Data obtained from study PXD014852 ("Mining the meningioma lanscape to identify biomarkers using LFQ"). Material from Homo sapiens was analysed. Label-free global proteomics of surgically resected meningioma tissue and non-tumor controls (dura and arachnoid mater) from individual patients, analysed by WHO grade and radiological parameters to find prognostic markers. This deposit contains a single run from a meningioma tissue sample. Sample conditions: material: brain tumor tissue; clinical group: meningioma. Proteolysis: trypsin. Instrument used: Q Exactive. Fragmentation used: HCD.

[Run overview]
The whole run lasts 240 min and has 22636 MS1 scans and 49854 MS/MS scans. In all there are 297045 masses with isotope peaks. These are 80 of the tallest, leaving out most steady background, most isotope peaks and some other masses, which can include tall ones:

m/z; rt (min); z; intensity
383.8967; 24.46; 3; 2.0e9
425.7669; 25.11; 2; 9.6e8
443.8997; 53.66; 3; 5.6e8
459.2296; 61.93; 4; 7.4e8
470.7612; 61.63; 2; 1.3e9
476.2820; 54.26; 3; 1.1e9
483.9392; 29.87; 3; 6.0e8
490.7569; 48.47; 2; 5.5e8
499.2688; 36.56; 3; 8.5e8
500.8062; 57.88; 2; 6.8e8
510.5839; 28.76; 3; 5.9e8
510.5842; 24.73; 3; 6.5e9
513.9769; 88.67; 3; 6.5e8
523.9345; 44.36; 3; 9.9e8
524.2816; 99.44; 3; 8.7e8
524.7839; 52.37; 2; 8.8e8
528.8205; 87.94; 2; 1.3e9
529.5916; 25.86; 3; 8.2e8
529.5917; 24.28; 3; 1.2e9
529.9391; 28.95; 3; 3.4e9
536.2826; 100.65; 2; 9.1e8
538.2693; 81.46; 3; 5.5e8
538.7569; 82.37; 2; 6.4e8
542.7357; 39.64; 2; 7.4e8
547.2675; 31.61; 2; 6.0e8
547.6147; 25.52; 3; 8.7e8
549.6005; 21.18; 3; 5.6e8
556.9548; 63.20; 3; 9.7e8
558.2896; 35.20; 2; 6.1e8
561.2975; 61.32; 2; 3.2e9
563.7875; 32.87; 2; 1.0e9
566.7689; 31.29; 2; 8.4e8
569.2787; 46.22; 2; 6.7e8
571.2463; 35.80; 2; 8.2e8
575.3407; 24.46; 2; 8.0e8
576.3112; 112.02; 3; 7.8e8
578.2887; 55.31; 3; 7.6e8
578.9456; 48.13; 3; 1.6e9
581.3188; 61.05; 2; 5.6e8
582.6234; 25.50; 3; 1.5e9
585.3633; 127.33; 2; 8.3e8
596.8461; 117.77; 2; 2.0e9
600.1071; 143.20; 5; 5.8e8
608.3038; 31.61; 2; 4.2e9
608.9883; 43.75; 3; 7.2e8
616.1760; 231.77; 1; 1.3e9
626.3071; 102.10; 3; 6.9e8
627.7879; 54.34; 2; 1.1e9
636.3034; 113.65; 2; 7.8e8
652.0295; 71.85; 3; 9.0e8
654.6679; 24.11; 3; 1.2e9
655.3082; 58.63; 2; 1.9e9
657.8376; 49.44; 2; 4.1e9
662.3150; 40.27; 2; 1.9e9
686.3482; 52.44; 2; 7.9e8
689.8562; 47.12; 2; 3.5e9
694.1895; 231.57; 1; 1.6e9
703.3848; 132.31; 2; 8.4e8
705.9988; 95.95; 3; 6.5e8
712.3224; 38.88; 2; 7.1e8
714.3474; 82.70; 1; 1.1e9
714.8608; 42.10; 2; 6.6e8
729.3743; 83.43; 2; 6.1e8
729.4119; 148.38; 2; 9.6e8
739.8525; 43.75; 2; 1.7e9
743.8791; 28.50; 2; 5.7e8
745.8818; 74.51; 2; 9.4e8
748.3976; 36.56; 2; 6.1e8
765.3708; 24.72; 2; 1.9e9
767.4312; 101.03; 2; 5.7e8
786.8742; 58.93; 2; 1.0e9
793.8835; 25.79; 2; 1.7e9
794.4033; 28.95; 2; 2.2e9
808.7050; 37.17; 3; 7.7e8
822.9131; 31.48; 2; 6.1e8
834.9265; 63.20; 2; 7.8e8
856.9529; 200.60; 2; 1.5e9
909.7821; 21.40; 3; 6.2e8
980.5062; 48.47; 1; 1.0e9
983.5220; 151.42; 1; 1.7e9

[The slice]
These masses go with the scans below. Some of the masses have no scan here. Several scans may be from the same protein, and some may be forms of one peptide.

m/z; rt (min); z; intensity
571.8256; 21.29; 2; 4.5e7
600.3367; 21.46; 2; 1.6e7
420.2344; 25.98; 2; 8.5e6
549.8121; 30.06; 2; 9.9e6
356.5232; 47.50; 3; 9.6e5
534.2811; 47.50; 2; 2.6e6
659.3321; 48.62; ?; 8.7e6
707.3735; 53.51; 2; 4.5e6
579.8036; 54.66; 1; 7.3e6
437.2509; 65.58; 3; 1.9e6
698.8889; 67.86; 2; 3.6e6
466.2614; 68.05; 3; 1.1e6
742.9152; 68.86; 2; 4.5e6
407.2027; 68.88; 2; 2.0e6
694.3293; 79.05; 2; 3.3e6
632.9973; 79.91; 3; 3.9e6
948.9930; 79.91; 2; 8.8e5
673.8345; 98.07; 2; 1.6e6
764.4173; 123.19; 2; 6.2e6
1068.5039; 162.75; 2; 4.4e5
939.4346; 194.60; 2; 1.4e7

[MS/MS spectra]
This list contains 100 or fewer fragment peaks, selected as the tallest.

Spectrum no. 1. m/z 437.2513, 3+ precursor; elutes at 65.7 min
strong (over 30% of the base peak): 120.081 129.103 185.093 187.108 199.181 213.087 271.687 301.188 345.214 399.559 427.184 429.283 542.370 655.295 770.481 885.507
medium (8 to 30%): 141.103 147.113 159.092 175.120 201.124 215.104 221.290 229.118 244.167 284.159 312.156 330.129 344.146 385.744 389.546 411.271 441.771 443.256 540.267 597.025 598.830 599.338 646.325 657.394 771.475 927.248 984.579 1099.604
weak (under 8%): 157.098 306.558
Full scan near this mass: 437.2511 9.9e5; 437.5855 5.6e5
Top candidate: IPDVDLDLKGPK
Estimated probability: 50%
Also possible: LPDVDLDLKGPK, probability 50%
These differ only by I and L, which have the same mass.
Marked peaks, taking the likeliest candidate: 301.19 y3+ | 129.10 y1-H2O+ | 885.51 y8+ | 770.48 y7+ | 429.28 y4+ | 542.37 y5+ | 427.18 PDVD internal | 271.69 y5++ | 399.56 y11+++ | 655.30 PDVDLD internal | 984.58 y9+ | 344.15 DLD internal | 147.11 y1+ | 1099.60 y10+ | 312.16 PDV internal | 657.39 y6+ | 598.83 y11++ | 385.74 y7++ | 244.17 y2+ | 540.27 b5+ | 330.13 DVD internal | 443.26 y8++ | 411.27 y4-H2O+ | 284.16 y3-NH3+

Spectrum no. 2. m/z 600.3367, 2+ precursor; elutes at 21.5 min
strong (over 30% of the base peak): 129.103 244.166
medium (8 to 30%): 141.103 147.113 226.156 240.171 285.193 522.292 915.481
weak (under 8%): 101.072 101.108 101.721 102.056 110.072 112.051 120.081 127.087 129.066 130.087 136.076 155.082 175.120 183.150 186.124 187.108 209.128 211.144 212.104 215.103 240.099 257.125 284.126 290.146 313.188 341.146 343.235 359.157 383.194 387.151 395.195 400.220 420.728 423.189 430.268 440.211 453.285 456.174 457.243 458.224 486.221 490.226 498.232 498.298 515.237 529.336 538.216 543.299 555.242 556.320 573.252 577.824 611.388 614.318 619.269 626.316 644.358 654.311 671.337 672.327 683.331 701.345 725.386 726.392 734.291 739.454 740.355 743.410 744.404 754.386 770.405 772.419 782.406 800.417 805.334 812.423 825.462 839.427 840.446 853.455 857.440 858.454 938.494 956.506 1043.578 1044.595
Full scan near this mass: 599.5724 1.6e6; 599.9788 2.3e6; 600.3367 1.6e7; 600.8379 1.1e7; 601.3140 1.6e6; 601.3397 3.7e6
Top candidate: (+57.02)-VKGDVDVSVPK
Estimated probability: 90%
Marked peaks: 129.10 a1+ | 244.17 y2+ | 915.48 y9+ | 226.16 y2-H2O+ | 522.29 y10++ | 147.11 y1+ | 285.19 b2+ | 840.45 y8-H2O+ | 420.73 y8-H2O++ | 1043.58 y10+ | 130.09 y1-NH3+ | 654.31 b6-NH3+ | 529.34 y5+ | 839.43 b8-H2O+ | 671.34 b6+ | 430.27 y4+ | 857.44 b8+ | 343.24 y3+ | 387.15 GDVD internal | 858.45 y8+ | 186.12 KG internal | 956.51 b9+ | 457.24 b4+ | 644.36 y6+ | 770.41 b7+ | 215.10 DV internal | 101.11 Imm-K | 440.21 b4-NH3+ | 938.49 b9-H2O+ | 187.11 VS internal | 400.22 KGDV internal

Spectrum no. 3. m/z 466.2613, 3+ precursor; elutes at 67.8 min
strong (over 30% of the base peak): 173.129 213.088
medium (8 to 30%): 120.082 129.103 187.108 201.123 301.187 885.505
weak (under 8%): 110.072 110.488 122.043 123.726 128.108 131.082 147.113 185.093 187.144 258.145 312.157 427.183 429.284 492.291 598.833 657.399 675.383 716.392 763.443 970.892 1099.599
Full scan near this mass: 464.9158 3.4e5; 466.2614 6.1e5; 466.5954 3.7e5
Top candidate: SIPDVDLDLKGPK
Estimated probability: 50%
Also possible: SLPDVDLDLKGPK, probability 50%
These differ only by I and L, which have the same mass.
Marked peaks, taking the likeliest candidate: 173.13 a2+ | 213.09 PD internal | 301.19 y3+ | 129.10 y1-H2O+ | 885.51 y8+ | 201.12 b2+ | 185.09 PD-CO internal | 427.18 PDVD internal | 429.28 y4+ | 1099.60 y10+ | 598.83 y11++ | 312.16 PDV internal | 657.40 y6+ | 147.11 y1+

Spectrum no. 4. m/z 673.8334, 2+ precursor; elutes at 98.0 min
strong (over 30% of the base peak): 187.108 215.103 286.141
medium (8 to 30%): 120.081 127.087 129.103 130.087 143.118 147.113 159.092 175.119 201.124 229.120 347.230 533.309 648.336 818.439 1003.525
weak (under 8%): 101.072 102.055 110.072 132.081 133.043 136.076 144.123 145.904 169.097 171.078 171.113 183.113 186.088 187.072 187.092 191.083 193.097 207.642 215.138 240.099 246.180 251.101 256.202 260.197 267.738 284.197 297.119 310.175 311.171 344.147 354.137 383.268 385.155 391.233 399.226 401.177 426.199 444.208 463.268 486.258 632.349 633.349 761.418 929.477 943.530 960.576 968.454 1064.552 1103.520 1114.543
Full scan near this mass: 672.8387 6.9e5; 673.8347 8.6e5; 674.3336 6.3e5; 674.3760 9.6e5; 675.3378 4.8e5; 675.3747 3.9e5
Top candidate: DVEGQGLDWSLK
Estimated probability: 99%
Marked peaks: 187.11 a2+ | 286.14 VEG internal | 215.10 b2+ | 818.44 y7+ | 201.12 SL internal | 229.12 VE internal | 129.10 y1-H2O+ | 1003.53 y9+ | 533.31 y4+ | 143.12 GL-CO internal | 130.09 y1-NH3+ | 159.09 Imm-W | 347.23 y3+ | 147.11 y1+ | 648.34 y5+ | 183.11 SL-H2O internal | 260.20 y2+ | 171.11 GL internal | 929.48 y8-NH3+ | 102.06 Imm-E | 186.09 GQ internal | 344.15 b3+ | 101.07 Imm-Q | 761.42 y6+ | 187.07 EG internal | 144.12 GL-CO internal iso1

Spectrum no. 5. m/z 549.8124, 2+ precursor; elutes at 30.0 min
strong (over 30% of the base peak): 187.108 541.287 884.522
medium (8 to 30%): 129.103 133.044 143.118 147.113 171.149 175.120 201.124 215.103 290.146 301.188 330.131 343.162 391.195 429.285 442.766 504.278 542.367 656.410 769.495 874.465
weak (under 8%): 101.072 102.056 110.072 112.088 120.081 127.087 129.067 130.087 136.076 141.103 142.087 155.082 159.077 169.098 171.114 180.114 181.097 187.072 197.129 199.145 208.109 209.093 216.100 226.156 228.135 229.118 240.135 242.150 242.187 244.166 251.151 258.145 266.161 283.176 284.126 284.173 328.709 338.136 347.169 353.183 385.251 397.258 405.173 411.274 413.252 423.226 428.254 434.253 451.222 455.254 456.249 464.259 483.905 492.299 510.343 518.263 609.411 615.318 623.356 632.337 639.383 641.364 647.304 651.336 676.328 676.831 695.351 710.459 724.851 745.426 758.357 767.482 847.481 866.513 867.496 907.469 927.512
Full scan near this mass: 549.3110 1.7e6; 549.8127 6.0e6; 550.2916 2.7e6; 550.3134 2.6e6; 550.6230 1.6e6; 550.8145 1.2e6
Top candidate: DVDLNLKGPK
Estimated probability: 99%
Marked peaks: 187.11 a2+ | 884.52 y8+ | 215.10 b2+ | 656.41 y6+ | 129.10 y1-H2O+ | 330.13 b3+ | 301.19 y3+ | 769.50 y7+ | 343.16 DLN internal | 201.12 DL-CO internal | 442.77 y8++ | 542.37 y5+ | 429.29 y4+ | 147.11 y1+ | 127.09 GP-CO internal | 385.25 y7++ | 867.50 y8-NH3+ | 229.12 DL internal | 228.14 LN internal | 244.17 y2+ | 130.09 y1-NH3+ | 456.25 DLNL internal | 639.38 y6-NH3+ | 492.30 y9++ | 155.08 GP internal | 242.19 LK internal | 866.51 y8-H2O+ | 413.25 NLKG internal | 434.25 y8-NH3++ | 283.18 y3-H2O+ | 411.27 y4-H2O+ | 226.16 y2-H2O+ | 328.71 y6++

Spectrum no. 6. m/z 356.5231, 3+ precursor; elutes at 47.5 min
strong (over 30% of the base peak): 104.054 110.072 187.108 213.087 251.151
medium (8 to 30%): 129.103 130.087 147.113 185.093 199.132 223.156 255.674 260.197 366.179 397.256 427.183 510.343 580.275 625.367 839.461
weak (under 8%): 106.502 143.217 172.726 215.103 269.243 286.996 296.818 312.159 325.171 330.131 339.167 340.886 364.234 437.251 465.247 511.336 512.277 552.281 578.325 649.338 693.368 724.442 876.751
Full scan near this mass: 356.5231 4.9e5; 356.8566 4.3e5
Top candidate: MPDVDLHLK
Estimated probability: 99%
Marked peaks: 104.05 Imm-M | 110.07 Imm-H | 213.09 PD internal | 187.11 DV-CO internal | 251.15 LH internal | 397.26 y3+ | 839.46 y7+ | 185.09 PD-CO internal | 366.18 DLH internal | 510.34 y4+ | 625.37 y5+ | 427.18 PDVD internal | 147.11 y1+ | 130.09 y1-NH3+ | 260.20 y2+ | 223.16 LH-CO internal | 129.10 y1-H2O+ | 255.67 y4++ | 199.13 y3++ | 724.44 y6+ | 465.25 VDLH internal | 364.23 LHL internal | 330.13 DVD internal | 312.16 PDV internal | 215.10 DV internal

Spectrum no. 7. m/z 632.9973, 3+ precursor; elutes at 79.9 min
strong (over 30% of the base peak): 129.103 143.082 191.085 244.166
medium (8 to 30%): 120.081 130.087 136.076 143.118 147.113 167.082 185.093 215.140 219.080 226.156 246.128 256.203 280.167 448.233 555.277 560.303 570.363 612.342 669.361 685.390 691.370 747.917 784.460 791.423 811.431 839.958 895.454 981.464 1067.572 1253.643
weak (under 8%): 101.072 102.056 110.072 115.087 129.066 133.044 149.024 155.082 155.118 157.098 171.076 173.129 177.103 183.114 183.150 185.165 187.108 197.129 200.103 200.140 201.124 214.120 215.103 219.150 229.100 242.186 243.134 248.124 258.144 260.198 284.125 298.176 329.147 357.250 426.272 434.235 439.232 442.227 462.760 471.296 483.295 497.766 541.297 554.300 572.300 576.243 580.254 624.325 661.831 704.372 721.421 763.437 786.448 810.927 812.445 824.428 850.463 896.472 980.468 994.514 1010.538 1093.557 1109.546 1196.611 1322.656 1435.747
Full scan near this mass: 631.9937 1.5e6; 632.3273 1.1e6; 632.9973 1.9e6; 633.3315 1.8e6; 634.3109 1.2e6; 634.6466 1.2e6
Top candidate: SMPSLKGEGPEVDVNLPK
Estimated probability: 99%
Marked peaks: 129.10 y1-H2O+ | 244.17 y2+ | 191.09 a2+ | 685.39 y6+ | 147.11 y1+ | 839.96 y16++ | 784.46 y7+ | 570.36 y5+ | 1253.64 y12+ | 691.37 y13++ | 219.08 b2+ | 1067.57 y10+ | 791.42 y15++ | 560.30 y16+++ | 130.09 y1-NH3+ | 226.16 y2-H2O+ | 280.17 PSL-H2O internal | 747.92 y14++ | 471.30 y4+ | 298.18 PSL internal | 329.15 DVN internal | 102.06 Imm-E | 426.27 PSLK internal | 483.30 PSLKG internal | 357.25 y3+ | 284.13 EGP internal | 896.47 y8-NH3+ | 442.23 DVNL internal | 1196.61 y11+

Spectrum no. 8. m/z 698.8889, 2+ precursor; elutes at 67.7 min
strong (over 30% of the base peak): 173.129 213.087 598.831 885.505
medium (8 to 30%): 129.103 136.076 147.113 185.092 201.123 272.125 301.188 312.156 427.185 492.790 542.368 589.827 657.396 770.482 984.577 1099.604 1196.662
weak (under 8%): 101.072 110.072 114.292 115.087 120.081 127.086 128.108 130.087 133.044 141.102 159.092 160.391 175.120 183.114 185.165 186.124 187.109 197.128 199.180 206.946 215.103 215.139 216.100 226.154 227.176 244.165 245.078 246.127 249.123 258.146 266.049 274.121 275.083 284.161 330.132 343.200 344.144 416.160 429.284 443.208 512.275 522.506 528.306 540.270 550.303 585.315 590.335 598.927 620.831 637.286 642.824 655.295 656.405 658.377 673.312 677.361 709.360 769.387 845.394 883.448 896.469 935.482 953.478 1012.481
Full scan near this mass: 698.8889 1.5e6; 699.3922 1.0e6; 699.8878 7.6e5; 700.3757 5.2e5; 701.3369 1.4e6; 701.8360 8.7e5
Top candidate: SIPDVDLDLKGPK
Estimated probability: 50%
Also possible: SLPDVDLDLKGPK, probability 50%
These differ only by I and L, which have the same mass.
Marked peaks, taking the likeliest candidate: 598.83 y11++ | 173.13 a2+ | 213.09 PD internal | 885.51 y8+ | 984.58 y9+ | 1099.60 y10+ | 1196.66 y11+ | 301.19 y3+ | 312.16 PDV internal | 185.09 PD-CO internal | 427.19 PDVD internal | 770.48 y7+ | 129.10 y1-H2O+ | 657.40 y6+ | 542.37 y5+ | 589.83 y11-H2O++ | 492.79 y9++ | 201.12 b2+ | 147.11 y1+ | 655.30 PDVDLD internal | 550.30 y10++ | 244.17 y2+ | 344.14 DLD internal | 130.09 y1-NH3+ | 429.28 y4+ | 540.27 PDVDL internal | 187.11 DV-CO internal | 186.12 KG internal | 284.16 y3-NH3+ | 226.15 y2-H2O+ | 512.28 b5+ | 215.10 DV internal | 330.13 DVD internal | 183.11 b2-H2O+

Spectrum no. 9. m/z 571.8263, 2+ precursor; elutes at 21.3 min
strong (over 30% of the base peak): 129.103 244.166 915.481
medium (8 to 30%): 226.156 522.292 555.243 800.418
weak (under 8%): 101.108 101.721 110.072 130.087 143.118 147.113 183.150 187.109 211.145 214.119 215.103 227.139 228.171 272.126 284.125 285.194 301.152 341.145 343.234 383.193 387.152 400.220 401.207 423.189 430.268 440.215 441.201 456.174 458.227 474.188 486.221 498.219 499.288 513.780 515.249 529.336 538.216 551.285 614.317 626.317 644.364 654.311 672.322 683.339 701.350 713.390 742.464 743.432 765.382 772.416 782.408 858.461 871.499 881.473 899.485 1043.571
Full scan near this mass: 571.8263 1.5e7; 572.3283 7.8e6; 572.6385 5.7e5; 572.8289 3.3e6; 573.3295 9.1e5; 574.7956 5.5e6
Relative to scan 2, the neutral mass is about 57.02 Da lighter. Recurring here: that scan's y3+, y4+, y5+, y6+, y8+, y9+, y10+ and y10++. Moved by the same mass: scan 2's b2+ to 228.17, b4+ to 400.22, b6+ to 614.32, b7+ to 713.39, b8+ to 800.42.
Top candidate: VKGDVDVSVPK
Estimated probability: 99%
Marked peaks: 129.10 y1-H2O+ | 244.17 y2+ | 915.48 y9+ | 522.29 y10++ | 226.16 y2-H2O+ | 800.42 b8+ | 147.11 y1+ | 228.17 b2+ | 387.15 GDVD internal | 743.43 y7+ | 782.41 b8-H2O+ | 529.34 y5+ | 614.32 b6+ | 644.36 y6+ | 400.22 b4+ | 430.27 y4+ | 899.49 b9+ | 343.23 y3+ | 513.78 y10-NH3++ | 383.19 b4-NH3+ | 130.09 y1-NH3+ | 858.46 y8+ | 101.11 Imm-K | 713.39 b7+ | 211.15 b2-NH3+ | 215.10 DV internal | 1043.57 y10+ | 499.29 b5+ | 881.47 b9-H2O+ | 272.13 GDV internal | 301.15 KGD internal | 227.14 y2-NH3+ | 285.19 b3+ | 401.21 VDVS internal | 187.11 VS internal

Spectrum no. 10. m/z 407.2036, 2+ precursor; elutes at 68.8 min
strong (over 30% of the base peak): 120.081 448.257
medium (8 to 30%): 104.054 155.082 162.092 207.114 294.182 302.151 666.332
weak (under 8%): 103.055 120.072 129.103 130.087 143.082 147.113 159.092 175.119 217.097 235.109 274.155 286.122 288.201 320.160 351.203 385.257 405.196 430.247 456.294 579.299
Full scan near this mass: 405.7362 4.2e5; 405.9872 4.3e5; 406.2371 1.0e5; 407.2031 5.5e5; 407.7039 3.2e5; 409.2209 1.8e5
Top candidate: FSMPGFK
Estimated probability: 99%
Marked peaks: 120.08 Imm-F | 448.26 y4+ | 207.11 a2+ | 666.33 y6+ | 104.05 Imm-M | 155.08 PG internal | 302.15 PGF internal | 294.18 y2+ | 351.20 y3+ | 129.10 y1-H2O+ | 579.30 y5+ | 235.11 b2+ | 147.11 y1+ | 430.25 y4-H2O+ | 217.10 b2-H2O+ | 130.09 y1-NH3+ | 286.12 MPG internal

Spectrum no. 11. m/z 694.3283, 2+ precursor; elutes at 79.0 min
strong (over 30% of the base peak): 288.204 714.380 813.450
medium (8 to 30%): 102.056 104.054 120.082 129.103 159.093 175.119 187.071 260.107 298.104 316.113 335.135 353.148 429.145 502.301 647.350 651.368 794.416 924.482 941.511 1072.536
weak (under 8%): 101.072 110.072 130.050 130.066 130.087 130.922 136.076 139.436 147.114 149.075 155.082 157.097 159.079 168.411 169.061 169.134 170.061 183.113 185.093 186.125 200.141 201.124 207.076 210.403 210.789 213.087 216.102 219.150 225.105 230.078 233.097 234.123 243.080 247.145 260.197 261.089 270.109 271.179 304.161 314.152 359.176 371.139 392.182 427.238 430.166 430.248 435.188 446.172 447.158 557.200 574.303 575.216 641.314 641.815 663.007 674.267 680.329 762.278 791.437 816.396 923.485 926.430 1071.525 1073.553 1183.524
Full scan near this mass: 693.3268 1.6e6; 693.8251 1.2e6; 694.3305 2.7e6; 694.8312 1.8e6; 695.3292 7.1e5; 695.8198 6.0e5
Top candidate: EGEMQVPDVDIR
Estimated probability: 99%
Marked peaks: 714.38 y6+ | 288.20 y2+ | 813.45 y7+ | 298.10 b3-H2O+ | 316.11 b3+ | 502.30 y4+ | 175.12 y1+ | 260.11 MQ internal | 924.48 y8-NH3+ | 187.07 b2+ | 941.51 y8+ | 429.15 b4-H2O+ | 1072.54 y9+ | 102.06 a1+ | 104.05 Imm-M | 169.06 b2-H2O+ | 359.18 MQV internal | 446.17 GEMQ internal | 261.09 EM internal | 923.49 y8-H2O+ | 575.22 b5+ | 447.16 b4+ | 271.18 y2-NH3+ | 557.20 b5-H2O+ | 101.07 Imm-Q | 159.08 a2+ | 243.08 EM-H2O internal | 185.09 PD-CO internal | 233.10 EM-CO internal | 213.09 PD internal

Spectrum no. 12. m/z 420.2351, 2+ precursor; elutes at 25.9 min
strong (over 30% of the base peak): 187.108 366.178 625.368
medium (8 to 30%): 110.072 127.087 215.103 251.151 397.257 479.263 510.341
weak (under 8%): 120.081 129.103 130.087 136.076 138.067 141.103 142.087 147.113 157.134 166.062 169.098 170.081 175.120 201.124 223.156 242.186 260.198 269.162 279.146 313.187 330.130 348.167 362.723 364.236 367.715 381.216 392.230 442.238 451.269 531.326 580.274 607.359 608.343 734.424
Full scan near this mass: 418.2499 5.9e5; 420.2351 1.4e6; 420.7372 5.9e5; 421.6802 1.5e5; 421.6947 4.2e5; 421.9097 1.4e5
Relative to scan 6, this peptide measures about 228.09 Da lighter. Shared peaks include scan 6's y1+, y2+, y3+, y4+ and y5+.
Top candidate: DVDLHLK
Estimated probability: 99%
Marked peaks: 187.11 a2+ | 625.37 y5+ | 366.18 DLH internal | 110.07 Imm-H | 251.15 LH internal | 397.26 y3+ | 215.10 b2+ | 479.26 DLHL internal | 510.34 y4+ | 129.10 y1-H2O+ | 147.11 y1+ | 260.20 y2+ | 130.09 y1-NH3+ | 223.16 LH-CO internal | 364.24 LHL internal | 330.13 b3+ | 362.72 y6++ | 607.36 y5-H2O+ | 608.34 y5-NH3+ | 242.19 y2-H2O+ | 313.19 y5++ | 580.27 b5+

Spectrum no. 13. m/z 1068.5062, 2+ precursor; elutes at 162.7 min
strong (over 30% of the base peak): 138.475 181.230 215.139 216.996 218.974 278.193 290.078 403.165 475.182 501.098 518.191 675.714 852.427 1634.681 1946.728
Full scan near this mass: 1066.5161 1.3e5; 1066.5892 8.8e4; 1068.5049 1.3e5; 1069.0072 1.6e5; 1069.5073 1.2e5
Top candidate: (+43.01)-MDIDVPDVEVQGPDWHLK
Estimated probability: 40%
Marked peaks: 518.19 b4+ | 290.08 b2+ | 403.17 b3+ | 852.43 y7+

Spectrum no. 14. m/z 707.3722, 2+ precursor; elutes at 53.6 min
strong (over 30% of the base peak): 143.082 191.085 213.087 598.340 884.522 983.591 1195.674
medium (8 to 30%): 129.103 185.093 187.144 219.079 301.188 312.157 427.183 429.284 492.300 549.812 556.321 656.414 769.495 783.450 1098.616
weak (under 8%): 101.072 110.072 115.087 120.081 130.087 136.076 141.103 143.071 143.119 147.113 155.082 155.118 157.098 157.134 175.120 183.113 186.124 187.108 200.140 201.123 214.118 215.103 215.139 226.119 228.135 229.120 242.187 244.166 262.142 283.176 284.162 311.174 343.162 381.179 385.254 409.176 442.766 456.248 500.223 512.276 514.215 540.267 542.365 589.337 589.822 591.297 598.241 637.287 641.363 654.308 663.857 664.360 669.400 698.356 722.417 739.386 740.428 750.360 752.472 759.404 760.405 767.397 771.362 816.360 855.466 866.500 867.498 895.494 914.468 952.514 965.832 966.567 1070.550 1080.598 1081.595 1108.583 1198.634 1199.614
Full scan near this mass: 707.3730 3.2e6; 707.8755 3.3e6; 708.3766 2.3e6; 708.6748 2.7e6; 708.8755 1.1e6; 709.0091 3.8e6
Compared with scan 5, the neutral mass is about 315.12 Da heavier. Shared peaks include scan 5's y4+, y5+, y6+, y7+, y7++, y8+, y8++ and y9++.
Top candidate: SMPDVDLNLKGPK
Estimated probability: 99%
Marked peaks: 598.34 y11++ | 213.09 PD internal | 884.52 y8+ | 191.09 a2+ | 1195.67 y11+ | 983.59 y9+ | 301.19 y3+ | 1098.62 y10+ | 769.50 y7+ | 427.18 PDVD internal | 185.09 PD-CO internal | 129.10 y1-H2O+ | 492.30 y9++ | 312.16 PDV internal | 656.41 y6+ | 219.08 b2+ | 429.28 y4+ | 549.81 y10++ | 200.14 LN-CO internal | 542.37 y5+ | 589.34 y11-H2O++ | 589.82 y11-NH3++ | 187.11 DV-CO internal | 244.17 y2+ | 147.11 y1+ | 343.16 DLN internal | 215.10 DV internal | 130.09 y1-NH3+ | 456.25 DLNL internal | 540.27 PDVDL internal | 228.14 LN internal | 284.16 y3-NH3+ | 442.77 y8++ | 654.31 PDVDLN internal | 201.12 DL-CO internal | 966.57 y9-NH3+ | 242.19 LK internal | 867.50 y8-NH3+ | 1081.60 y10-NH3+ | 385.25 y7++ | 155.08 GP internal | 186.12 KG internal | 283.18 y3-H2O+ | 664.36 y12++ iso1 | 663.86 y12++ | 752.47 y7-NH3+ | 866.50 y8-H2O+ | 1080.60 y10-H2O+ | 229.12 DL internal

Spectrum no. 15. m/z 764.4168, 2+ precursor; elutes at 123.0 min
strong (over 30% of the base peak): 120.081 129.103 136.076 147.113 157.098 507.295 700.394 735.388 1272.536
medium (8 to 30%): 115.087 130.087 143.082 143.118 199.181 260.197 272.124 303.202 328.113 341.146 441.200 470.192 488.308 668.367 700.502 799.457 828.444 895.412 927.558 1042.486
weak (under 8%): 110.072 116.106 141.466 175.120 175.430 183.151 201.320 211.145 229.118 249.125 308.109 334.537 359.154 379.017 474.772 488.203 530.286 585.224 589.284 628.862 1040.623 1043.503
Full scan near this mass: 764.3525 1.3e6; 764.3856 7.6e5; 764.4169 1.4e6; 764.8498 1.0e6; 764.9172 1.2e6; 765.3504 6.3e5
Top candidate: (+43.01)-VESEIKVPDVELK
Estimated probability: 90%
Marked peaks: 129.10 y1-H2O+ | 700.39 y6+ | 147.11 y1+ | 260.20 y2+ | 828.44 b7+ | 130.09 y1-NH3+ | 341.15 b3-H2O+ | 927.56 y8+ | 143.08 b1+ | 272.12 b2+ | 470.19 b4-H2O+ | 441.20 PDVE internal | 488.31 y4+ | 115.09 a1+ | 799.46 y7+ | 628.86 y11++ | 488.20 b4+ | 1040.62 y9+ | 359.15 b3+

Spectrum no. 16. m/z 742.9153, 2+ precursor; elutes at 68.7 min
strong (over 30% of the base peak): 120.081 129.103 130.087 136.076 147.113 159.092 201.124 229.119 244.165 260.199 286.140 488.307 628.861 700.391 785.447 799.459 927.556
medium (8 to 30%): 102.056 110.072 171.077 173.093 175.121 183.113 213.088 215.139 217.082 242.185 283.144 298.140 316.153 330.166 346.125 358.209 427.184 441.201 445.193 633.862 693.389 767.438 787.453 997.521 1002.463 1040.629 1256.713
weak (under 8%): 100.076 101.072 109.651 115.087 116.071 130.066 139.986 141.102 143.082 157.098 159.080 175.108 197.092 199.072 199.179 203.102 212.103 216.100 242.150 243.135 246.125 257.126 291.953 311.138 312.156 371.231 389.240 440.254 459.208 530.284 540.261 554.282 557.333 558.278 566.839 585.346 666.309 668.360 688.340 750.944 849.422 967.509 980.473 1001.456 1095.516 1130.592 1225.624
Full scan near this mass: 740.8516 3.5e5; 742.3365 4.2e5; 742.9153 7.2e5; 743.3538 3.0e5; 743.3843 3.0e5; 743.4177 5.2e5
Against scan 15, this peptide measures about 43.00 Da lighter. The peaks in common include scan 15's y1+, y2+, y4+, y6+, y7+, y8+, y9+ and y11++. Shifted by that mass: that scan's b2+ to 229.12, b3+ to 316.15, b4+ to 445.19, b7+ to 785.45.
Top candidate: VESEIKVPDVELK
Estimated probability: 99%
Marked peaks: 129.10 y1-H2O+ | 700.39 y6+ | 147.11 y1+ | 229.12 b2+ | 201.12 a2+ | 927.56 y8+ | 260.20 y2+ | 799.46 y7+ | 130.09 y1-NH3+ | 628.86 y11++ | 488.31 y4+ | 785.45 b7+ | 217.08 ES internal | 441.20 PDVE internal | 215.14 EI-CO internal | 445.19 b4+ | 427.18 b4-H2O+ | 330.17 SEI internal | 997.52 b9+ | 316.15 b3+ | 1040.63 y9+ | 242.19 y2-H2O+ | 213.09 PD internal | 1256.71 y11+ | 767.44 b7-H2O+ | 693.39 y12++ | 102.06 Imm-E | 346.13 ESE internal | 298.14 b3-H2O+ | 389.24 y3+ | 554.28 PDVEL internal | 540.26 b5-H2O+ | 371.23 y3-H2O+ | 243.14 EI internal | 668.36 b6-H2O+ | 312.16 VPD internal | 558.28 b5+ | 530.28 a5+ | 440.25 KVPD internal | 1225.62 b11+ | 199.07 ES-H2O internal | 585.35 y10++ | 459.21 ESEI internal

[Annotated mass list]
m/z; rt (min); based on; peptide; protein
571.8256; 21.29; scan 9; VKGDVDVSVPK; AHNAK
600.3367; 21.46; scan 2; (+57.02)-VKGDVDVSVPK; AHNAK
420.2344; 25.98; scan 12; DVDLHLK; AHNAK
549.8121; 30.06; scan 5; DVDLNLKGPK; AHNAK
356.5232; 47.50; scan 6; MPDVDLHLK; AHNAK
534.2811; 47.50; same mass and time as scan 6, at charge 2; MPDVDLHLK; AHNAK
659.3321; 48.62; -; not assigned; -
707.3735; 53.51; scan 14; SMPDVDLNLKGPK; AHNAK
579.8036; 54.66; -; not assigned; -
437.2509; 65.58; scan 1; IPDVDLDLKGPK (I or L uncertain); AHNAK
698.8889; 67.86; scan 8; SIPDVDLDLKGPK (I or L uncertain); AHNAK
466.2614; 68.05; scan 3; SIPDVDLDLKGPK (I or L uncertain); AHNAK
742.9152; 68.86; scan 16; VESEIKVPDVELK; AHNAK
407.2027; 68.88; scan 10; FSMPGFK; AHNAK
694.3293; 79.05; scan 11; EGEMQVPDVDIR; AHNAK
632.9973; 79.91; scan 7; SMPSLKGEGPEVDVNLPK; AHNAK
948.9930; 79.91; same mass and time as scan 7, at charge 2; SMPSLKGEGPEVDVNLPK; AHNAK
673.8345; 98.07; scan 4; DVEGQGLDWSLK; AHNAK
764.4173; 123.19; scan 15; (+43.01)-VESEIKVPDVELK; AHNAK
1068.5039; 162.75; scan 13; (+43.01)-MDIDVPDVEVQGPDWHLK (only a guess); AHNAK, if the peptide is right
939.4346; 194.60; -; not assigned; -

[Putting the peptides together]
- Scans 1, 2, 3, 4, 5, 6, 7, 8, 9, 10, 11, 12, 14, 15 and 16: 12 peptides of Neuroblast differentiation-associated protein AHNAK (AHNAK, Q09666). These scans cover residues 820-828, 843-855, 885-891, 1068-1080, 1093-1104, 1114-1125, 1135-1152, 1209-1219 and 1324-1336 of its 5890 residues. Scan 13 may belong here too.